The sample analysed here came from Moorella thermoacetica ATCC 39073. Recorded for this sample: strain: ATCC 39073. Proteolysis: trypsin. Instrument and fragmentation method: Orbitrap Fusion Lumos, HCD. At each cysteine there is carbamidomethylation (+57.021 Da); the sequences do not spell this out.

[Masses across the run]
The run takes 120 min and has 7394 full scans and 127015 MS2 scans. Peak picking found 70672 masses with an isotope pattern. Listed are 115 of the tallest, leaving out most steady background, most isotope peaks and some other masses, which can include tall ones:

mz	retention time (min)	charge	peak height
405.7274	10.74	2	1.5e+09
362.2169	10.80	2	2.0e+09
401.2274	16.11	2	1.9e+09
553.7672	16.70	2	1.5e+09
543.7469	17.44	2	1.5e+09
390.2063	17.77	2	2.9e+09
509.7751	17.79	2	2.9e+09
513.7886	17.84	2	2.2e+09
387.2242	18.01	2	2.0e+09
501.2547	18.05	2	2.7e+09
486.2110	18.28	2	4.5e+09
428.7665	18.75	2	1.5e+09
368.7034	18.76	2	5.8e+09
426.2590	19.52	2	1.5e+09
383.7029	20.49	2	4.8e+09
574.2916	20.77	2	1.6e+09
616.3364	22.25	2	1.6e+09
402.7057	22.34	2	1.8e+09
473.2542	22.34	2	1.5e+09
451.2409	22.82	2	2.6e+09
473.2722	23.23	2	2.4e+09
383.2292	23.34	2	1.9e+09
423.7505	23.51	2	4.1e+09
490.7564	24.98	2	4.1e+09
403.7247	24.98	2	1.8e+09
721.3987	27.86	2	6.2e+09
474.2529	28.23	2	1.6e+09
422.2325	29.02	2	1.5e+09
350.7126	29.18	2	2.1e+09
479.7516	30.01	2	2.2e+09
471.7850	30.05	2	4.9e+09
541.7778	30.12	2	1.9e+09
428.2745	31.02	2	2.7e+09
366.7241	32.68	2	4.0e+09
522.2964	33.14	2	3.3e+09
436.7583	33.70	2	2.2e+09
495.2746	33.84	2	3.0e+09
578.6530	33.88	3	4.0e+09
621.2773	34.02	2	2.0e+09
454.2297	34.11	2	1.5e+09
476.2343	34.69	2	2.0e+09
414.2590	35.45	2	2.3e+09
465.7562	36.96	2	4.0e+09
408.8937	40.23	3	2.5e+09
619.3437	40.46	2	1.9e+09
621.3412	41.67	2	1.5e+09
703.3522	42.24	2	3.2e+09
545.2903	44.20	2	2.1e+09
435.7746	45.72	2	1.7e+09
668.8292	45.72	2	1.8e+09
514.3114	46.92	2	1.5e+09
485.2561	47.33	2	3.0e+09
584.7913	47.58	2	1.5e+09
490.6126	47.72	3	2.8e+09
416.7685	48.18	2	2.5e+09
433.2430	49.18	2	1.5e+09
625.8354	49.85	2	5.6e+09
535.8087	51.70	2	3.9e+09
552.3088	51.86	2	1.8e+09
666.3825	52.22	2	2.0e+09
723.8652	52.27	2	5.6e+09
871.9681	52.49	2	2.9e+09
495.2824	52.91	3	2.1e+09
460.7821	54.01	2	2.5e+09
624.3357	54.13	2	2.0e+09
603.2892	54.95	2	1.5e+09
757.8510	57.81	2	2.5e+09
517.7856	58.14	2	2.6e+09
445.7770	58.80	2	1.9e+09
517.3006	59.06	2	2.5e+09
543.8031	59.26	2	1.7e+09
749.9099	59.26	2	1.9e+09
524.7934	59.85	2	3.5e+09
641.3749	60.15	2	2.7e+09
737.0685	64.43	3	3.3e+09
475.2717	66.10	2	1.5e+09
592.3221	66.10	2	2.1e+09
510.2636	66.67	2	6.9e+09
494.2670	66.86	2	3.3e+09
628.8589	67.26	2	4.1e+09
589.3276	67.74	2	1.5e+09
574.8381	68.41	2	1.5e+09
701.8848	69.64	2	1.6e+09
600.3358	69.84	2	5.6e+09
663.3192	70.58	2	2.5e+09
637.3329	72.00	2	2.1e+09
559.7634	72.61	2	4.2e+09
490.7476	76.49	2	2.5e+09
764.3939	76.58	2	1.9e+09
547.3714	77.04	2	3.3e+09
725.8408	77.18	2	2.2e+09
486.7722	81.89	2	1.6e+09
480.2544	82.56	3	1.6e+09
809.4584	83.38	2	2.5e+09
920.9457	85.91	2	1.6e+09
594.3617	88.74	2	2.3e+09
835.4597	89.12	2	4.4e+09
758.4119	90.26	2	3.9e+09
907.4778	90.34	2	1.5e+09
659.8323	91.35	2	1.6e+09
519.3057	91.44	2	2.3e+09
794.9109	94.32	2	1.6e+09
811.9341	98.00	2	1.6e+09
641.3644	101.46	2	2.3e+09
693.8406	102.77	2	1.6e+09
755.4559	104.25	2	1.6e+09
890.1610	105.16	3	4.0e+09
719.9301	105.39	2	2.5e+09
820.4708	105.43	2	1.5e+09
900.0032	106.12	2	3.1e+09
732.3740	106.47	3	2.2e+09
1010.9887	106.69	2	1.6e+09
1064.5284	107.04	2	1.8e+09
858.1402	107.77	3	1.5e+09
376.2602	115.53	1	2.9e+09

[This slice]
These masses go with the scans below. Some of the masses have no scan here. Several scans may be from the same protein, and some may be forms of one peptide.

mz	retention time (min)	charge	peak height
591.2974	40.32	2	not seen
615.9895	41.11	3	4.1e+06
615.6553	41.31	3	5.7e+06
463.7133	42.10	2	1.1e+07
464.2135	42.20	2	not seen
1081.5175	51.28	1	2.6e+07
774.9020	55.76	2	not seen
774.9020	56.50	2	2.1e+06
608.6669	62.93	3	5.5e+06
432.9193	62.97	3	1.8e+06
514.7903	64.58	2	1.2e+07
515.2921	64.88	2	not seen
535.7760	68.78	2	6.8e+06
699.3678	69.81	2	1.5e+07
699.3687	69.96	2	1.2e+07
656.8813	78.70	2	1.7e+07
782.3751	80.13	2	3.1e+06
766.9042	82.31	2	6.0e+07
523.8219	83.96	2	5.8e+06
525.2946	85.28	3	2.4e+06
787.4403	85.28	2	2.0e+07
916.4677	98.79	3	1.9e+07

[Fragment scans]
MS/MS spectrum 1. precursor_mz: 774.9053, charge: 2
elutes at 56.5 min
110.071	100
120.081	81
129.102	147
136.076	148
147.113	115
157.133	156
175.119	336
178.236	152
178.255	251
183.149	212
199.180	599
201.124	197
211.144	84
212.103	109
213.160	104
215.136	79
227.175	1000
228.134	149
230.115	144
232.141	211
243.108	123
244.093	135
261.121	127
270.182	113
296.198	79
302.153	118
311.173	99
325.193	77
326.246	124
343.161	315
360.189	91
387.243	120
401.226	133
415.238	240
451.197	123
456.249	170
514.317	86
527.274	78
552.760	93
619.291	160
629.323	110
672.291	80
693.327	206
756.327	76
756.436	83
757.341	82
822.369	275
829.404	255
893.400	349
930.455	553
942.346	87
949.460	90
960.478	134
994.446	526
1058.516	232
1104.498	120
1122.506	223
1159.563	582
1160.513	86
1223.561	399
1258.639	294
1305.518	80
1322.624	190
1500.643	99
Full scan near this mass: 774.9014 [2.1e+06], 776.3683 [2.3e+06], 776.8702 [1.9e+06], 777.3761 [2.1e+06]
Peak annotations: 175.119 is y1+ | 199.180 is a2+ | 227.175 is b2+ | 326.246 is b3+ | 451.197 is y3+ | 552.760 is y9-H2O++ | 629.323 is y5-CH4SO+ | 693.327 is y5+ | 822.369 is y6+ | 829.404 is y7-CH4SO+ | 893.400 is y7+ | 930.455 is y8-CH4SO+ | 994.446 is y8+ | 1058.516 is y9-CH4SO+ | 1104.498 is y9-H2O+ | 1122.506 is y9+ | 1159.563 is y10-CH4SO+ | 1223.561 is y10+ | 1322.624 is y11+
Best candidate: ILVTQTAEEIM[Oxidation]ER (confidence 99%)
From: Flagellar (Moth_0780, Q2RKE1)

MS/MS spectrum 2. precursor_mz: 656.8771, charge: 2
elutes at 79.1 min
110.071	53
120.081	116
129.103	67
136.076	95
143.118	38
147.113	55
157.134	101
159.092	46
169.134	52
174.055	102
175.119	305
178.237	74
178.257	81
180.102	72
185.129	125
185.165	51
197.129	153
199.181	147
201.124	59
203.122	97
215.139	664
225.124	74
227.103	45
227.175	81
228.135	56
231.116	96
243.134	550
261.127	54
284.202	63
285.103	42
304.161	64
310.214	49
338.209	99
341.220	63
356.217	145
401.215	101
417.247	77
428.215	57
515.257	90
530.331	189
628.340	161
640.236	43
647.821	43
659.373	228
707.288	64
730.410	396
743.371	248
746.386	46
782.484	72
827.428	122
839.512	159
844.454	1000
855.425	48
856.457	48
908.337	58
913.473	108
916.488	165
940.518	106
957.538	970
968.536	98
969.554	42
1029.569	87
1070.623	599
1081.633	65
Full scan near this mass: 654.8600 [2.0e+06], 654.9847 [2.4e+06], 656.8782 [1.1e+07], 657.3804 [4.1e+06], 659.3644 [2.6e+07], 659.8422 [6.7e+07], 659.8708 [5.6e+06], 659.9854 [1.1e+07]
Peak annotations: 175.119 is y1+ | 199.181 is int. II-CO | 215.139 is a2+ | 225.124 is b2-H2O+ | 227.175 is int. II | 228.135 is int. LN | 243.134 is b2+ | 304.161 is y2+ | 338.209 is b3-H2O+ | 341.220 is int. ILN | 356.217 is b3+ | 417.247 is y3+ | 428.215 is int. LNAE | 530.331 is y4+ | 659.373 is y5+ | 730.410 is y6+ | 827.428 is y7-NH3+ | 844.454 is y7+ | 940.518 is y8-NH3+ | 957.538 is y8+ | 1070.623 is y9+
Best candidate: EIILNAELIER (confidence 99%)
From: Flagellar (Moth_0780, Q2RKE1)

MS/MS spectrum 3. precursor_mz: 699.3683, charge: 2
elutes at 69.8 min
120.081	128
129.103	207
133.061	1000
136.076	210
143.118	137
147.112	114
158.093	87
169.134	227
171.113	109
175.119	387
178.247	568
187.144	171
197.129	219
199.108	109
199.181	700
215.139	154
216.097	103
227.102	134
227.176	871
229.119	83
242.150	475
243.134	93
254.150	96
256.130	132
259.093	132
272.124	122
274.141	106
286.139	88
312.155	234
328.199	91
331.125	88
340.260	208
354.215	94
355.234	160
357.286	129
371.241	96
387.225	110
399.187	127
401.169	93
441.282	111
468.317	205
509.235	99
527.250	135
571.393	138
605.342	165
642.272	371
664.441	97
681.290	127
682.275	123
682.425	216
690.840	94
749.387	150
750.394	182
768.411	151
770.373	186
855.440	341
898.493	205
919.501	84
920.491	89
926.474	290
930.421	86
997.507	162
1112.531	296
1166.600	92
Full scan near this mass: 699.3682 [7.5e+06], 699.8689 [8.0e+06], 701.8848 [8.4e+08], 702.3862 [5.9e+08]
Peak annotations: 133.061 is y1+ | 199.181 is a2+ | 227.176 is b2+ | 272.124 is y3-NH3+ | 312.155 is int. PVD | 331.125 is int. DSQ | 340.260 is b3+ | 355.234 is int. ILQ | 399.187 is int. PVDS | 468.317 is b4+ | 527.250 is int. PVDSQ | 642.272 is int. PVDSQD | 664.441 is b6+ | 930.421 is y9+ | 1166.600 is b11+
Best candidate: LILQPVDSQDGVN (confidence 99%)
From: Flagellar (Moth_0780, Q2RKE1)

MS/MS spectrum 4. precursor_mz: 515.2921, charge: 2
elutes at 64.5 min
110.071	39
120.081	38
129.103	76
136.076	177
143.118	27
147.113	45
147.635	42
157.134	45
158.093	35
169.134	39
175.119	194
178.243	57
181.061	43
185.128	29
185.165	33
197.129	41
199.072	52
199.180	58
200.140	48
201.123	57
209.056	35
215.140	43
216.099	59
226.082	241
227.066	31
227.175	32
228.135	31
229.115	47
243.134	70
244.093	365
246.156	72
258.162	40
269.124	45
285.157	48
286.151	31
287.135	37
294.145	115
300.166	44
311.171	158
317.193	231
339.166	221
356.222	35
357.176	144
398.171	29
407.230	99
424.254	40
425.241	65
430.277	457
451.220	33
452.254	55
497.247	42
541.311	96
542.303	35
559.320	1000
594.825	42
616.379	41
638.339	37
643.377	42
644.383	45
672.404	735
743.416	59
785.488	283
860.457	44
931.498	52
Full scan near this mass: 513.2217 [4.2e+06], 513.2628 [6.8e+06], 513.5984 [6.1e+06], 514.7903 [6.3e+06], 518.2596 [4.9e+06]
Peak annotations: 157.134 is int. IA-CO | 158.093 is y1-NH3+ | 175.119 is y1+ | 185.128 is int. IA | 199.180 is int. LL-CO | 200.140 is int. NL-CO | 215.140 is int. LE-CO | 216.099 is a2+ | 226.082 is b2-H2O+ | 227.066 is b2-NH3+ | 227.175 is int. LL | 228.135 is int. NL | 243.134 is int. LE | 244.093 is b2+ | 246.156 is y2+ | 300.166 is y3-NH3+ | 317.193 is y3+ | 339.166 is b3-H2O+ | 357.176 is b3+ | 430.277 is y4+ | 452.254 is b4-H2O+ | 541.311 is y5-H2O+ | 559.320 is y5+ | 672.404 is y6+ | 785.488 is y7+
Best candidate: ENLLEIAAR via the M+1 peak (confidence 99%)
From: DUF2229 domain-containing protein (Moth_1742, Q2RHP6)

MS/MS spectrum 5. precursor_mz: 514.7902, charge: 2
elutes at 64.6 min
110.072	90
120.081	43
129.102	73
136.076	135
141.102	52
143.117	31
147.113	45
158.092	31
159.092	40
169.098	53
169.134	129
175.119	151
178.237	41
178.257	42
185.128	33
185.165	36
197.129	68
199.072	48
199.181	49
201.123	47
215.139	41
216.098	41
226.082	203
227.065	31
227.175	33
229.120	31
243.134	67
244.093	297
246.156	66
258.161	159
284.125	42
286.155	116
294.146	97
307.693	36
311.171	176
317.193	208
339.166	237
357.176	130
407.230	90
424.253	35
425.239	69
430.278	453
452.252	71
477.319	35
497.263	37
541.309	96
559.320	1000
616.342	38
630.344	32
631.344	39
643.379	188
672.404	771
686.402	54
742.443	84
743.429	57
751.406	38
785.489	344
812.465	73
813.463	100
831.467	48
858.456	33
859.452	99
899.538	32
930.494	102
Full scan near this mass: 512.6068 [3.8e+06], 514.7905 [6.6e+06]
Peak annotations: 158.092 is y1-NH3+ | 175.119 is y1+ | 185.128 is int. IA | 199.181 is int. LL-CO | 215.139 is int. LE-CO | 216.098 is a2+ | 226.082 is b2-H2O+ | 227.065 is b2-NH3+ | 227.175 is int. LL | 243.134 is int. LE | 244.093 is b2+ | 246.156 is y2+ | 317.193 is y3+ | 339.166 is b3-H2O+ | 357.176 is b3+ | 430.278 is y4+ | 452.252 is b4-H2O+ | 541.309 is y5-H2O+ | 559.320 is y5+ | 672.404 is y6+ | 785.489 is y7+ | 899.538 is y8+
Best candidate: ENLLEIAAR (confidence 99%)
From: DUF2229 domain-containing protein (Moth_1742, Q2RHP6)

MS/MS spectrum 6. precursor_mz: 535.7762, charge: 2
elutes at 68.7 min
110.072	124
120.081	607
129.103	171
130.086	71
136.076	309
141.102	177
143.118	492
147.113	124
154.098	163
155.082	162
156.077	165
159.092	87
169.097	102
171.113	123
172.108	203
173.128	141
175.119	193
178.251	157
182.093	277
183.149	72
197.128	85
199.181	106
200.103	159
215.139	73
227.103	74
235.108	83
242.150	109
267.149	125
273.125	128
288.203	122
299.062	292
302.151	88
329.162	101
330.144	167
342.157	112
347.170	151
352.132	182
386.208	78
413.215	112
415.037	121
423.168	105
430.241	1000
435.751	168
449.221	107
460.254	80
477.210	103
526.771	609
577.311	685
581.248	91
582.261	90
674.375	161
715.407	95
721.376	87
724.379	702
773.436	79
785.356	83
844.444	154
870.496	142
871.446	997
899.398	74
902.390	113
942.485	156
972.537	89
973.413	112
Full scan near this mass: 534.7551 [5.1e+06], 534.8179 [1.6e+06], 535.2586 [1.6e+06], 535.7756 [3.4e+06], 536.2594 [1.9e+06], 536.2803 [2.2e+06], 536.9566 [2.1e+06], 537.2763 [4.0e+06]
Peak annotations: 120.081 is imm. F | 141.102 is int. PA-CO | 169.097 is int. PA | 172.108 is a2+ | 175.119 is y1+ | 182.093 is b2-H2O+ | 200.103 is b2+ | 329.162 is b3-H2O+ | 330.144 is b3-NH3+ | 347.170 is b3+ | 413.215 is y4-NH3+ | 430.241 is y4+ | 477.210 is b4-NH3+ | 526.771 is p-H2O++ | 577.311 is y5+ | 724.379 is y6+ | 871.446 is y7+ | 942.485 is y8+
Best candidate: QAFFFPASR (confidence 99%)
From: DUF2229 domain-containing protein (Moth_1742, Q2RHP6)

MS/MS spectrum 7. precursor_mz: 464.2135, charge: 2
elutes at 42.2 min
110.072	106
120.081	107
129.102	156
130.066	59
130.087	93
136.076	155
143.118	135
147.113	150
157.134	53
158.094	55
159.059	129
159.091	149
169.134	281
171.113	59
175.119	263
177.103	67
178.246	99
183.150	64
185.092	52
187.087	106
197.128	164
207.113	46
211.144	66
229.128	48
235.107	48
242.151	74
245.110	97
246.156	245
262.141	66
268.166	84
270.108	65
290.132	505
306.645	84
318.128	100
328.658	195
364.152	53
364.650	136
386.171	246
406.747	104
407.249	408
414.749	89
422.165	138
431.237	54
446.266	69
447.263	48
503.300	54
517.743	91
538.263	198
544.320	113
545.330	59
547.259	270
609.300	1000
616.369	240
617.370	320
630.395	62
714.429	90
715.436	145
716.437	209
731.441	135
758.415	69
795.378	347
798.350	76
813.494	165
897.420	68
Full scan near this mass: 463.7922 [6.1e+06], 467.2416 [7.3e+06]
Peak annotations: 136.076 is imm. Y | 158.094 is y1-NH3+ | 159.091 is imm. W | 175.119 is y1+ | 229.128 is y2-NH3+ | 246.156 is y2+ | 290.132 is a2+ | 318.128 is b2+ | 364.152 is int. AYE | 538.263 is y4+ | 609.300 is y5+ | 795.378 is y6+
Best candidate: MWAYEAR via the M+1 peak (confidence 99%)
From: DUF2229 domain-containing protein (Moth_1742, Q2RHP6)

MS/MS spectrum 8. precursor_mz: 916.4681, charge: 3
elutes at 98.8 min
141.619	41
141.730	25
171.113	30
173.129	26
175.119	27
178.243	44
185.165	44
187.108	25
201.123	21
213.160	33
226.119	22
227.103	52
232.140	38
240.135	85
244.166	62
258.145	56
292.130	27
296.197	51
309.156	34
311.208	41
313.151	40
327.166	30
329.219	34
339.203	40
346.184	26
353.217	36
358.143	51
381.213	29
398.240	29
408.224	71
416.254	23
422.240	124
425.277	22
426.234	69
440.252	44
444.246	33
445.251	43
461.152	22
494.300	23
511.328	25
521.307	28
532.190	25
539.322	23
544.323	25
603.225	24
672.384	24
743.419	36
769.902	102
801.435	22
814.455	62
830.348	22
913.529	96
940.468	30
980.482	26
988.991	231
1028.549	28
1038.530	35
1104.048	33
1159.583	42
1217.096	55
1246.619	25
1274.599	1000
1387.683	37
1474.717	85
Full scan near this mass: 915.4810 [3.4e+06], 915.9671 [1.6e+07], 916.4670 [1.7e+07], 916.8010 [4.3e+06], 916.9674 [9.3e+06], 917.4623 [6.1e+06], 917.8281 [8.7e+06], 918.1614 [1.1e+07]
Peak annotations: 175.119 is y1+ | 185.165 is a2+ | 213.160 is b2+ | 296.197 is b3-H2O+ | 769.902 is y13++ | 940.468 is y16++ | 980.482 is y17-NH3++ | 988.991 is y17++ | 1038.530 is y18++ | 1104.048 is y19++ | 1217.096 is y21++
Best candidate: VITPEMVPPEDYRPEVATIFEGTR via the M+1 peak (confidence 90%)
From: DUF2229 domain-containing protein (Moth_1742, Q2RHP6)

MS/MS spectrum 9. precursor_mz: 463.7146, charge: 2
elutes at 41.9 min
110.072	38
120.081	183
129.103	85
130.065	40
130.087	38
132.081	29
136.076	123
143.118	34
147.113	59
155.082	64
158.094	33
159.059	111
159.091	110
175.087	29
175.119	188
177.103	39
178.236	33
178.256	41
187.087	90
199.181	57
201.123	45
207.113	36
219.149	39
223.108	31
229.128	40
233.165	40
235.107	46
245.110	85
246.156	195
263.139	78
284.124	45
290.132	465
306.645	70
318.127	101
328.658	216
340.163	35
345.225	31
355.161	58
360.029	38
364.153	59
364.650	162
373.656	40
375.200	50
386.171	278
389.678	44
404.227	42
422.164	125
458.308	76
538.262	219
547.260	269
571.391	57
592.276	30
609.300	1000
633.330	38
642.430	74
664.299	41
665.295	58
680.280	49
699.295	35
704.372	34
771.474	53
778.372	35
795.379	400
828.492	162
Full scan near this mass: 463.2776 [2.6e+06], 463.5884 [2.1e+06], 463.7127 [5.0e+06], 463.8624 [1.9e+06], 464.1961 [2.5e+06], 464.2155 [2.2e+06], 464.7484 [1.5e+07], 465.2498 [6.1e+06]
Peak annotations: 136.076 is imm. Y | 158.094 is y1-NH3+ | 159.091 is imm. W | 175.119 is y1+ | 207.113 is int. AY-CO | 229.128 is y2-NH3+ | 235.107 is int. AY | 246.156 is y2+ | 290.132 is a2+ | 318.127 is b2+ | 364.153 is int. AYE | 375.200 is y3+ | 389.678 is y6-NH3++ | 538.262 is y4+ | 592.276 is y5-NH3+ | 609.300 is y5+ | 795.379 is y6+
Best candidate: MWAYEAR (confidence 99%)
From: DUF2229 domain-containing protein (Moth_1742, Q2RHP6)

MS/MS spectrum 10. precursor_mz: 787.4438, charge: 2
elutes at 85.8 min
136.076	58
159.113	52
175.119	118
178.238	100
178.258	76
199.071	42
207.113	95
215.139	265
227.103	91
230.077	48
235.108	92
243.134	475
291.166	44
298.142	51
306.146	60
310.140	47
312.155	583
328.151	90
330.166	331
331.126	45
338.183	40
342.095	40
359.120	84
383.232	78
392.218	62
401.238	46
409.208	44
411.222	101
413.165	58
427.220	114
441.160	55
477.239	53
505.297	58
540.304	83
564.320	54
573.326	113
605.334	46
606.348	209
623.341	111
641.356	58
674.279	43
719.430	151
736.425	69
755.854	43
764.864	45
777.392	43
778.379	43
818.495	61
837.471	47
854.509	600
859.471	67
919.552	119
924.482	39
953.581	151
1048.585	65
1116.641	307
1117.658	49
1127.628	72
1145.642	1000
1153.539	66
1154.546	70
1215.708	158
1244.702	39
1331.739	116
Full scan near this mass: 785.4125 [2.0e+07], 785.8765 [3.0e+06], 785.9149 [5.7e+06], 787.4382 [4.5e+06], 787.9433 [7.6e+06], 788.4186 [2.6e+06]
Peak annotations: 215.139 is a2+ | 227.103 is int. PE | 243.134 is b2+ | 291.166 is y3+ | 310.140 is int. PET-H2O | 312.155 is b3-H2O+ | 328.151 is int. PET | 330.166 is b3+ | 392.218 is y4+ | 401.238 is y8-NH3++ | 411.222 is b4-H2O+ | 427.220 is int. VPET | 505.297 is y5+ | 540.304 is int. PETVI | 564.320 is y11-H2O++ | 573.326 is y11++ | 606.348 is y6+ | 719.430 is y7+ | 818.495 is y8+ | 919.552 is y9+ | 1048.585 is y10+ | 1127.628 is y11-H2O+ | 1145.642 is y11+ | 1244.702 is y12+ | 1331.739 is y13+
Best candidate: IESVPETVITLTSGK (confidence 90%)
From: Flagellar (Moth_0780, Q2RKE1)

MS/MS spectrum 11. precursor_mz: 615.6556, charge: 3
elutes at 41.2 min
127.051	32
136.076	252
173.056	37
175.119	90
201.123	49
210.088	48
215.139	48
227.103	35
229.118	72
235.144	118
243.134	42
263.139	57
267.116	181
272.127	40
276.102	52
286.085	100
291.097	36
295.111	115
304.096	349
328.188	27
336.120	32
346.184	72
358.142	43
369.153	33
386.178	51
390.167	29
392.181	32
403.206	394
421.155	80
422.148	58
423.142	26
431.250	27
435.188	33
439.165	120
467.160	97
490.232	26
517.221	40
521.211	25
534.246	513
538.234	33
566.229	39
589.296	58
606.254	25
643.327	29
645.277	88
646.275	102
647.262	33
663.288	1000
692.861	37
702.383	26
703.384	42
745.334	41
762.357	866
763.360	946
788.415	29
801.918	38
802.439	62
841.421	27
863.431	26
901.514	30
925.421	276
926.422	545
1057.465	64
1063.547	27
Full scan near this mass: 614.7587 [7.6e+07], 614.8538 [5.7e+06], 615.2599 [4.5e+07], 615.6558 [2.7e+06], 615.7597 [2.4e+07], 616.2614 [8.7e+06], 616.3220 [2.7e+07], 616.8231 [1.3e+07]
Peak annotations: 215.139 is a2+ | 243.134 is b2+ | 643.327 is y13++ | 692.861 is y14++ | 801.918 is y16++ | 841.421 is b17-NH3++ | 863.431 is b8+
Best candidate: LEAFVDTSGSRPVNPAGK (confidence 60%)
From: DUF2229 domain-containing protein (Moth_1742, Q2RHP6), if the peptide is right
Further peaks fit a co-eluting peptide: GDMYVEMGGNR, 2+, precursor 614.76. Ions: 173.056 is b2+ | 175.119 is y1+ | 304.096 is b3+ | 346.184 is y3+ | 403.206 is y4+ | 467.160 is b4+ | 534.246 is y5+ | 566.229 is b5+ | 663.288 is y6+ | 762.357 is y7+ | 925.421 is y8+

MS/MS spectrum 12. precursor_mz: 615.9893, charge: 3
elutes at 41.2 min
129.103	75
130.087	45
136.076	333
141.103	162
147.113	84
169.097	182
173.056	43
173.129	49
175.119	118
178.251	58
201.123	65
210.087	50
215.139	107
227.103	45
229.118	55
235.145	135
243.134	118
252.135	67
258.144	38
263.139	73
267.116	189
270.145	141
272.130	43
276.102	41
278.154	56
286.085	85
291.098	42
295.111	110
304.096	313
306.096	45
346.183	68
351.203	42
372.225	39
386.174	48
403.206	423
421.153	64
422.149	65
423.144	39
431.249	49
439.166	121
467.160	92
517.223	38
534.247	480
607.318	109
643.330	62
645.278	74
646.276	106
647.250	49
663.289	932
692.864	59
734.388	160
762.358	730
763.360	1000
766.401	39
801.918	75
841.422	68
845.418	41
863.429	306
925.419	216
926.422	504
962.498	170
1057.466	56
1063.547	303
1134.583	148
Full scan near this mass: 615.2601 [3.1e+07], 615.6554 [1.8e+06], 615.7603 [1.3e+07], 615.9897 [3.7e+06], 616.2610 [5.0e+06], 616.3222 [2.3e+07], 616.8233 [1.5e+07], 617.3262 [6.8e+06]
Peak annotations: 129.103 is y1-H2O+ | 130.087 is y1-NH3+ | 147.113 is y1+ | 215.139 is a2+ | 243.134 is b2+ | 258.144 is y3-NH3+ | 372.225 is y4+ | 643.330 is y13++ | 692.864 is y14++ | 766.401 is y15++ | 801.918 is y16++ | 841.422 is b17-NH3++
Best candidate: LEAFVDTSGSRPVNPAGK via the M+1 peak (confidence 90%)
From: DUF2229 domain-containing protein (Moth_1742, Q2RHP6)

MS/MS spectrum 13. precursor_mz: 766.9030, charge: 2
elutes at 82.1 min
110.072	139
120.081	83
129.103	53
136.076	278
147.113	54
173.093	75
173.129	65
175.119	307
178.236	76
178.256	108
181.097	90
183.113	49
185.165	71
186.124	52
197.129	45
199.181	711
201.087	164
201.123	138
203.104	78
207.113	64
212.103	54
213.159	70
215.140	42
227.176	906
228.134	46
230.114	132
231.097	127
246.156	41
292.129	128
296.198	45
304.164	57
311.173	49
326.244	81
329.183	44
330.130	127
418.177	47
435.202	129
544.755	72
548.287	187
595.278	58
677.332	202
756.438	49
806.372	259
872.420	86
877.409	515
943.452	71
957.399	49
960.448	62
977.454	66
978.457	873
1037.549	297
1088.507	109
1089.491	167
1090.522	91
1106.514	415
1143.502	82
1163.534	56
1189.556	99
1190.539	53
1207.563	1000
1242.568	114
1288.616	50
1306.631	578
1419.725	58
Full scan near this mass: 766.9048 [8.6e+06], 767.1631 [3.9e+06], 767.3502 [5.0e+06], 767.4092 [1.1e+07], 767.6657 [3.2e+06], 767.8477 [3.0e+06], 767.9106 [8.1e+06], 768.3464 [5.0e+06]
Compared with scan 1, this peptide measures about 16.00 Da lighter. Shared peaks include scan 1's b2+, b3+ and y1+. Moved by the same mass: that scan's y3+ to 435.202, y5+ to 677.332, y6+ to 806.372, y7+ to 877.409, y8+ to 978.457.
Peak annotations: 173.093 is int. TA | 173.129 is int. VT-CO | 175.119 is y1+ | 183.113 is int. VT-H2O | 185.165 is int. LV-CO | 199.181 is a2+ | 201.087 is int. AE | 201.123 is int. VT | 212.103 is int. TQ-H2O | 213.159 is int. LV | 227.176 is b2+ | 230.114 is int. TQ | 304.164 is y2+ | 311.173 is int. VTQ-H2O | 326.244 is b3+ | 329.183 is int. VTQ | 330.130 is int. AEE | 418.177 is y3-NH3+ | 435.202 is y3+ | 544.755 is y9-H2O++ | 548.287 is y4+ | 595.278 is y10-H2O++ | 677.332 is y5+ | 806.372 is y6+ | 877.409 is y7+ | 960.448 is y8-H2O+ | 978.457 is y8+ | 1088.507 is y9-H2O+ | 1089.491 is y9-NH3+ | 1106.514 is y9+ | 1189.556 is y10-H2O+ | 1190.539 is y10-NH3+ | 1207.563 is y10+ | 1288.616 is y11-H2O+ | 1306.631 is y11+ | 1419.725 is y12+
Best candidate: ILVTQTAEEIMER (confidence 99%)
From: Flagellar (Moth_0780, Q2RKE1)

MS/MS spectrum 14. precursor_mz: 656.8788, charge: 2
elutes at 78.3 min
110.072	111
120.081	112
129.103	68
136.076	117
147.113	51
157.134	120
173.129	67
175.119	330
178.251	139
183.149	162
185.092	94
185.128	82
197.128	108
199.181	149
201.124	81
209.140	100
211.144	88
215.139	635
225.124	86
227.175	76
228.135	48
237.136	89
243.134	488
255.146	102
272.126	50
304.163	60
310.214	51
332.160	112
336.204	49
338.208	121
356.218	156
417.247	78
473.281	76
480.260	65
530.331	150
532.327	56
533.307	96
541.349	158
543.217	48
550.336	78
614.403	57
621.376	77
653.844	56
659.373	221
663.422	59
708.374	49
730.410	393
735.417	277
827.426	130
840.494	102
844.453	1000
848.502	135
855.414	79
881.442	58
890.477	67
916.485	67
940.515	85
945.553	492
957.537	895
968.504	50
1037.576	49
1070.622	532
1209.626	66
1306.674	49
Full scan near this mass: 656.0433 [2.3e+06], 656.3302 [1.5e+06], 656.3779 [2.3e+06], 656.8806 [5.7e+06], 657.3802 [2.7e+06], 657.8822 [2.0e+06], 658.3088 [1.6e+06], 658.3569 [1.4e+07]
Same precursor as scan 2. The peaks in common include that scan's y2+, y3+, y4+, y5+, y6+, y7+, y8+ and y9+.
Peak annotations: 175.119 is y1+ | 199.181 is int. II-CO | 215.139 is a2+ | 225.124 is b2-H2O+ | 227.175 is int. II | 228.135 is int. LN | 243.134 is b2+ | 304.163 is y2+ | 338.208 is b3-H2O+ | 356.218 is b3+ | 417.247 is y3+ | 530.331 is y4+ | 659.373 is y5+ | 730.410 is y6+ | 827.426 is y7-NH3+ | 844.453 is y7+ | 940.515 is y8-NH3+ | 957.537 is y8+ | 1070.622 is y9+
Best candidate: EIILNAELIER (confidence 99%)
From: Flagellar (Moth_0780, Q2RKE1)
Further peaks fit a co-eluting peptide: DKHVVEVTIPLNGYILR, 3+, precursor 656.04. Ions: 480.260 is b4+ | 621.376 is y5+ | 735.417 is y6+ | 848.502 is y7+ | 945.553 is y8+

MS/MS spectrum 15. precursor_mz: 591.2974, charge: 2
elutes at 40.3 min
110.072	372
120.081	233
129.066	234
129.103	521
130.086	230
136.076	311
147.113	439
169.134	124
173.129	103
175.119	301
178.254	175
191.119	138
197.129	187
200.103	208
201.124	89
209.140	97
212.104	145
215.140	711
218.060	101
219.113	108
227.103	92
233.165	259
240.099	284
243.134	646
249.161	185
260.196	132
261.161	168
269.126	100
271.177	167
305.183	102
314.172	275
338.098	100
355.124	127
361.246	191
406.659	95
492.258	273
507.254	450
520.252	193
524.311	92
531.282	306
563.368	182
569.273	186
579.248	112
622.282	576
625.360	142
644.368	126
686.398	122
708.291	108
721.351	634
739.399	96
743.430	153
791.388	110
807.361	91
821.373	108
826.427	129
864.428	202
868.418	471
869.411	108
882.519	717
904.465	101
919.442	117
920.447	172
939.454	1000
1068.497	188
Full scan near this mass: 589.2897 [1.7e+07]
Peak annotations: 120.081 is imm. F | 175.119 is y1+ | 215.140 is a2+ | 243.134 is b2+ | 314.172 is b3+ | 507.254 is y5+ | 622.282 is y6+ | 721.351 is y7+ | 868.418 is y8+ | 939.454 is y9+ | 1068.497 is y10+
Best candidate: LEAFVDTSGSR (confidence 99%)
From: DUF2229 domain-containing protein (Moth_1742, Q2RHP6)

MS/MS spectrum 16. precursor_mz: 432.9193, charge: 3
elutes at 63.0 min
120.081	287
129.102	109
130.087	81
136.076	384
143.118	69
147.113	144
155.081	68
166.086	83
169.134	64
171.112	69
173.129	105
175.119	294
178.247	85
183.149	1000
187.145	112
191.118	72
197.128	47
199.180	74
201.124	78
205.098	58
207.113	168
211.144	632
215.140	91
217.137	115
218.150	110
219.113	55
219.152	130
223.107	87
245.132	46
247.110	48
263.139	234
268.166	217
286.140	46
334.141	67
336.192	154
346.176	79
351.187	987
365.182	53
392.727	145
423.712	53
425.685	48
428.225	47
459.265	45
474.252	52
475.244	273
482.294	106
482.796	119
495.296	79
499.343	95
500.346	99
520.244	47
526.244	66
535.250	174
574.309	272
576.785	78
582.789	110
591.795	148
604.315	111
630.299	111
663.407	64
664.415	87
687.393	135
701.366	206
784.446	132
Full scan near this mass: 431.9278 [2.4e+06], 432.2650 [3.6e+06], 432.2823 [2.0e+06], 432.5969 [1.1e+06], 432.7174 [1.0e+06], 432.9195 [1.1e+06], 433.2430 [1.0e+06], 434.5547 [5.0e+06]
Peak annotations: 136.076 is imm. Y | 175.119 is y1+ | 392.727 is y6++ | 475.244 is y3+ | 495.296 is b5-H2O+ | 574.309 is y4+ | 687.393 is y5+ | 784.446 is y6+
Best candidate: QGLTLPLVYHR (confidence 99%)
From: DUF2229 domain-containing protein (Moth_1742, Q2RHP6)

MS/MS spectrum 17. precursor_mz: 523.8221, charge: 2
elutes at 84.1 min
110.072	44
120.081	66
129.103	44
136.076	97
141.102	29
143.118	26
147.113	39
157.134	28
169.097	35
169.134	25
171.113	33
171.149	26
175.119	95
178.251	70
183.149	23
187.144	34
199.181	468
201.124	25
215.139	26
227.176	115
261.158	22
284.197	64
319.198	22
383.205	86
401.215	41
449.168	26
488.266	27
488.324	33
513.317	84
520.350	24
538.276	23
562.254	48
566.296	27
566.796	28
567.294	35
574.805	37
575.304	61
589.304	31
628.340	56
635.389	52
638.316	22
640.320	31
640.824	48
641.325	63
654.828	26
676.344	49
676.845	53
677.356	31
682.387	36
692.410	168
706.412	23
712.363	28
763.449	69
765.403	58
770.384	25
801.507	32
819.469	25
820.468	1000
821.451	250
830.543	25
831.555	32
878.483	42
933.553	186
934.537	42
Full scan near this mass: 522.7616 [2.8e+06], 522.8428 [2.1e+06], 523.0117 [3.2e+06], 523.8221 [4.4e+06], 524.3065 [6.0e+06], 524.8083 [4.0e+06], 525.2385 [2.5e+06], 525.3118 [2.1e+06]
Peak annotations: 120.081 is imm. F | 143.118 is int. LG-CO | 171.113 is int. LG | 175.119 is y1+ | 199.181 is a2+ | 201.124 is int. SL | 227.176 is b2+ | 284.197 is b3+ | 488.324 is y4+ | 635.389 is y5+ | 692.410 is y6+ | 763.449 is y7+ | 820.468 is y8+ | 933.553 is y9+
Best candidate: ILGAGFSLLR (confidence 99%)
From: DUF2229 domain-containing protein (Moth_1742, Q2RHP6)

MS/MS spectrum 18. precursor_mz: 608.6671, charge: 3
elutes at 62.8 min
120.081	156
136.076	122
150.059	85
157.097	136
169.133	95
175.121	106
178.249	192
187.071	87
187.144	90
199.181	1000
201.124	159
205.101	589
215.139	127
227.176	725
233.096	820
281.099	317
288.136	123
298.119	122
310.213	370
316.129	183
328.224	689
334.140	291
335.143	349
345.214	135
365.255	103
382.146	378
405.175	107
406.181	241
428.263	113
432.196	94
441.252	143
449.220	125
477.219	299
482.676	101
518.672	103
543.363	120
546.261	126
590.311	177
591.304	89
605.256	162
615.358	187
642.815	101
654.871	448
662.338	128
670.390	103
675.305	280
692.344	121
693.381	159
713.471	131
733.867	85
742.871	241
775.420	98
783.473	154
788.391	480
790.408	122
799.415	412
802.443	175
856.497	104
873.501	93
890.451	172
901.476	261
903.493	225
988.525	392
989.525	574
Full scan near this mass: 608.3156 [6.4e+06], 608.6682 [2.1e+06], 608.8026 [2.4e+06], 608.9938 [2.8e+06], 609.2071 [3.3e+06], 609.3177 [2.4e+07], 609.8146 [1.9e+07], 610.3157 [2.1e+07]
Peak annotations: 175.121 is y1+ | 199.181 is a2+ | 227.176 is b2+ | 310.213 is int. LLT-H2O | 328.224 is int. LLT | 642.815 is y12++ | 692.344 is y13++ | 733.867 is y14-H2O++ | 742.871 is y14++ | 790.408 is y15-H2O++ | 799.415 is y15++ | 802.443 is y8+ | 903.493 is y9+
Best candidate: LLLTVDEHTGEAGLVTR (confidence 90%)
From: DUF2229 domain-containing protein (Moth_1742, Q2RHP6)

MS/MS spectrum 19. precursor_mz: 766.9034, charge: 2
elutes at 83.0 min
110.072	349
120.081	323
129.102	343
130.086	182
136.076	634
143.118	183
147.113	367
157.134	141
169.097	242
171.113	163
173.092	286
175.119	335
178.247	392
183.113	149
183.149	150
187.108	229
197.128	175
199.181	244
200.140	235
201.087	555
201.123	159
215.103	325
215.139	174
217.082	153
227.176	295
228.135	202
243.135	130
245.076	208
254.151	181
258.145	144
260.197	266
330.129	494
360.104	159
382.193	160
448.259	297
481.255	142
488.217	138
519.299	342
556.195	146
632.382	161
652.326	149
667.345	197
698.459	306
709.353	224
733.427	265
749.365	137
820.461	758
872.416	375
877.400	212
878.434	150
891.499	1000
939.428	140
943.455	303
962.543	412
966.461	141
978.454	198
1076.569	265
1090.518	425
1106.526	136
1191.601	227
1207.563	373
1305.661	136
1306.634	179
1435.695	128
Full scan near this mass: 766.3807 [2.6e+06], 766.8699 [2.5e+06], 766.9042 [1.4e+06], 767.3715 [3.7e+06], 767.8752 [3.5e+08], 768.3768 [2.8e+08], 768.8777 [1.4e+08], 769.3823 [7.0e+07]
The same precursor as scan 13. The peaks in common include scan 13's b2+, y1+, y8+, y10+ and y11+.
Peak annotations: 175.119 is y1+ | 199.181 is a2+ | 227.176 is b2+ | 978.454 is y8+ | 1207.563 is y10+ | 1306.634 is y11+
Best candidate: ILVTQTAEEIMER (confidence 90%)
From: Flagellar (Moth_0780, Q2RKE1)
Further peaks fit a co-eluting peptide: VDEDNAASTLAGMIK, 2+, precursor 767.88. Ions: 147.113 is y1+ | 215.103 is b2+ | 260.197 is y2+ | 448.259 is y4+ | 519.299 is y5+ | 632.382 is y6+ | 733.427 is y7+ | 820.461 is y8+ | 891.499 is y9+ | 1191.601 is y12+

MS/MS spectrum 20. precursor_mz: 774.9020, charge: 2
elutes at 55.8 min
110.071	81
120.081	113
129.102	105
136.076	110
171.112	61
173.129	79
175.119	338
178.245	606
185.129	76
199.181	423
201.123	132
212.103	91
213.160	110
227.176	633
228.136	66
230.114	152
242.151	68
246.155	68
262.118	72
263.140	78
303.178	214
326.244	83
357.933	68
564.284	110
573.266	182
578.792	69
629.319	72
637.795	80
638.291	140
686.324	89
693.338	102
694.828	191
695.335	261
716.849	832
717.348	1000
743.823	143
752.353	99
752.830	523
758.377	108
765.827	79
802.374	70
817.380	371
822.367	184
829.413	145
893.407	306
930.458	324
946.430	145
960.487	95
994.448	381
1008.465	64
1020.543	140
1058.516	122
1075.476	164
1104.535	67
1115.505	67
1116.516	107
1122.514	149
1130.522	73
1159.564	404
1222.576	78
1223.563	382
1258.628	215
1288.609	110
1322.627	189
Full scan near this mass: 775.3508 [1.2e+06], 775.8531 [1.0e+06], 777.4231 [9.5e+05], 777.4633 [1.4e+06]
The same precursor as scan 1. The peaks in common include scan 1's b3+, y1+, y6+, y7+, y8+, y9+, y10+ and y11+.
Peak annotations: 175.119 is y1+ | 199.181 is a2+ | 227.176 is b2+ | 326.244 is b3+ | 564.284 is y4+ | 822.367 is y6+ | 893.407 is y7+ | 930.458 is y8-CH4SO+ | 994.448 is y8+ | 1058.516 is y9-CH4SO+ | 1122.514 is y9+ | 1159.564 is y10-CH4SO+ | 1223.563 is y10+ | 1258.628 is y11-CH4SO+ | 1322.627 is y11+
Best candidate: ILVTQTAEEIM[Oxidation]ER (confidence 99%)
From: Flagellar (Moth_0780, Q2RKE1)

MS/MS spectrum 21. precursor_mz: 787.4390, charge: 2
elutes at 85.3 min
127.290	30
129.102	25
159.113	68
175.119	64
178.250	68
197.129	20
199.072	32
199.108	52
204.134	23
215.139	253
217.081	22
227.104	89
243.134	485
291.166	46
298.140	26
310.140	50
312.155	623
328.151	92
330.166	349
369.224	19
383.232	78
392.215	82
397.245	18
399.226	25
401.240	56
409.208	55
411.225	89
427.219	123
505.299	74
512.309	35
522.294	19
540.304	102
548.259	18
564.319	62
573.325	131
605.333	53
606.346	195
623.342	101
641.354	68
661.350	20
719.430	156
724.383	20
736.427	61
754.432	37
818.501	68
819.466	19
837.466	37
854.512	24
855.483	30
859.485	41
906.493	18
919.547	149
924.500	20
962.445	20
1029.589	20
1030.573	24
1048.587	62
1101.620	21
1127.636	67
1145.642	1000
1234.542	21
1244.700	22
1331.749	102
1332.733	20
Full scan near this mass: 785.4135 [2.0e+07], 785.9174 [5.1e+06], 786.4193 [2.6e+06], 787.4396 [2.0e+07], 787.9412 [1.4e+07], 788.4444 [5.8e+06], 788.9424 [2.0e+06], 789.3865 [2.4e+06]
The same precursor as scan 10 and at about the same time. The peaks in common include that scan's y7+, y8+, y9+, y10+, y11+, y11++, y12+ and y13+.
Peak annotations: 129.102 is y1-H2O+ | 197.129 is int. VP | 199.072 is int. ES-H2O | 199.108 is int. PE-CO | 204.134 is y2+ | 215.139 is a2+ | 217.081 is int. ES | 227.104 is int. PE | 243.134 is b2+ | 291.166 is y3+ | 310.140 is int. PET-H2O | 312.155 is b3-H2O+ | 328.151 is int. PET | 330.166 is b3+ | 392.215 is y4+ | 401.240 is y8-NH3++ | 411.225 is b4-H2O+ | 427.219 is int. VPET | 505.299 is y5+ | 540.304 is int. PETVI | 564.319 is y11-H2O++ | 573.325 is y11++ | 606.346 is y6+ | 641.354 is int. PETVIT | 719.430 is y7+ | 818.501 is y8+ | 919.547 is y9+ | 1030.573 is y10-H2O+ | 1048.587 is y10+ | 1127.636 is y11-H2O+ | 1145.642 is y11+ | 1244.700 is y12+ | 1331.749 is y13+
Best candidate: IESVPETVITLTSGK (confidence 99%)
From: Flagellar (Moth_0780, Q2RKE1)

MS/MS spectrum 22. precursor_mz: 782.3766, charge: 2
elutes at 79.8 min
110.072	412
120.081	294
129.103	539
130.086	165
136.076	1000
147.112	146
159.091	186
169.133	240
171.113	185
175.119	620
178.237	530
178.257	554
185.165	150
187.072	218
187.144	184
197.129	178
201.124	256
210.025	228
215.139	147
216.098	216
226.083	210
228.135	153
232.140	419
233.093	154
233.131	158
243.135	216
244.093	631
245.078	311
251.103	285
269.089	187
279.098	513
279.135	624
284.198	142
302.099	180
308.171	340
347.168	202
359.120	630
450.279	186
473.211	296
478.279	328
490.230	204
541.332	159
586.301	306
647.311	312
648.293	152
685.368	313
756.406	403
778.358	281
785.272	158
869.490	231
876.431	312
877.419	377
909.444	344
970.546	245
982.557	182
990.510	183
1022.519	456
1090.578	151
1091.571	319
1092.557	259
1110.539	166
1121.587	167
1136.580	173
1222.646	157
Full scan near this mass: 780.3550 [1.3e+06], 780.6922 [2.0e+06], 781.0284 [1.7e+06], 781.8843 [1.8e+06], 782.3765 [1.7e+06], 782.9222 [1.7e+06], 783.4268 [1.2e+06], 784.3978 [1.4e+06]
Peak annotations: 110.072 is imm. H | 136.076 is imm. Y | 251.103 is a2+ | 279.098 is b2+ | 279.135 is y2+ | 284.198 is int. IAV | 302.099 is int. DEG | 308.171 is int. LGH | 473.211 is y4+ | 586.301 is y5+ | 685.368 is y6+ | 756.406 is y7+ | 869.490 is y8+ | 970.546 is y9+
Best candidate: YDEGETIAVLGHPY (confidence 90%)
From: DUF2229 domain-containing protein (Moth_1742, Q2RHP6)

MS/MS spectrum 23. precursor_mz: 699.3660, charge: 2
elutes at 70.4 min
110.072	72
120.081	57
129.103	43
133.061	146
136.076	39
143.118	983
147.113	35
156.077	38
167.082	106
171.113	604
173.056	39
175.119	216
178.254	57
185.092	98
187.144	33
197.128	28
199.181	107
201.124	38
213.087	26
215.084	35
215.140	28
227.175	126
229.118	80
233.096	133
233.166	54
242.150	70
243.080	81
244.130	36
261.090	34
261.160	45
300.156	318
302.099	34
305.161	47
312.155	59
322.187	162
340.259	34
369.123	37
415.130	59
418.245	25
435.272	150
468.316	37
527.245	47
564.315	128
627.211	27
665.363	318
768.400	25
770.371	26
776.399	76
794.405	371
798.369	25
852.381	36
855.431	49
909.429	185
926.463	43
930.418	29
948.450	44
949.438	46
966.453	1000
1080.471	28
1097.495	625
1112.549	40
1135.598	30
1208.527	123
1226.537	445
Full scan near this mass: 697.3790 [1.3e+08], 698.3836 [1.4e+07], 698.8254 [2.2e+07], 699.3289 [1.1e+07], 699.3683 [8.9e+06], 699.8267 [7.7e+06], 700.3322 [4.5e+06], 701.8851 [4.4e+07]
Same precursor as scan 3. Recurring here: that scan's b2+, b3+, b4+, y1+ and y9+.
Peak annotations: 133.061 is y1+ | 199.181 is a2+ | 227.175 is b2+ | 340.259 is b3+ | 468.316 is b4+ | 930.418 is y9+
Best candidate: LILQPVDSQDGVN (confidence 90%)
From: Flagellar (Moth_0780, Q2RKE1)

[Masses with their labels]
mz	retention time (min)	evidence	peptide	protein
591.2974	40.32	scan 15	LEAFVDTSGSR	DUF2229 domain-containing protein (Q2RHP6)
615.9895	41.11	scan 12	LEAFVDTSGSRPVNPAGK via the M+1 peak	DUF2229 domain-containing protein (Q2RHP6)
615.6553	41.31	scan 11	LEAFVDTSGSRPVNPAGK (uncertain)	DUF2229 domain-containing protein (Q2RHP6), if the peptide is right
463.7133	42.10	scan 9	MWAYEAR	DUF2229 domain-containing protein (Q2RHP6)
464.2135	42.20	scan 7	MWAYEAR via the M+1 peak	DUF2229 domain-containing protein (Q2RHP6)
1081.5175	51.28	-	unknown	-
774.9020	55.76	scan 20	ILVTQTAEEIM[Oxidation]ER	Flagellar (Q2RKE1)
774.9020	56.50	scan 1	ILVTQTAEEIM[Oxidation]ER	Flagellar (Q2RKE1)
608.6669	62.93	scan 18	LLLTVDEHTGEAGLVTR	DUF2229 domain-containing protein (Q2RHP6)
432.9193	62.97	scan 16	QGLTLPLVYHR	DUF2229 domain-containing protein (Q2RHP6)
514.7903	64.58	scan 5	ENLLEIAAR	DUF2229 domain-containing protein (Q2RHP6)
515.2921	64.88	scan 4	ENLLEIAAR via the M+1 peak	DUF2229 domain-containing protein (Q2RHP6)
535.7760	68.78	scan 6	QAFFFPASR	DUF2229 domain-containing protein (Q2RHP6)
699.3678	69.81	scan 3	LILQPVDSQDGVN	Flagellar (Q2RKE1)
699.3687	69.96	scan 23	LILQPVDSQDGVN	Flagellar (Q2RKE1)
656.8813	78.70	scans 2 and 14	EIILNAELIER	Flagellar (Q2RKE1)
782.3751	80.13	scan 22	YDEGETIAVLGHPY	DUF2229 domain-containing protein (Q2RHP6)
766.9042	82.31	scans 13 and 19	ILVTQTAEEIMER	Flagellar (Q2RKE1)
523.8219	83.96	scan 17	ILGAGFSLLR	DUF2229 domain-containing protein (Q2RHP6)
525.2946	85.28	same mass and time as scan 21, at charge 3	IESVPETVITLTSGK	Flagellar (Q2RKE1)
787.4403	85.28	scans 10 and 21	IESVPETVITLTSGK	Flagellar (Q2RKE1)
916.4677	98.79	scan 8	VITPEMVPPEDYRPEVATIFEGTR via the M+1 peak	DUF2229 domain-containing protein (Q2RHP6)

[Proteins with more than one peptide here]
- Scans 1, 2, 3, 10, 13, 14, 19, 20, 21 and 23: 4 peptides of Flagellar (Moth_0780, Q2RKE1). These scans cover residues 11-36, 38-50 and 57-69 of its 69 residues.
- Scans 4, 5, 6, 7, 8, 9, 12, 15, 16, 17, 18 and 22: 10 peptides of DUF2229 domain-containing protein (Moth_1742, Q2RHP6). These scans cover residues 127-135, 163-173, 191-204, 224-264, 301-335 and 337-345 of its 727 residues. Scan 11 may belong here too.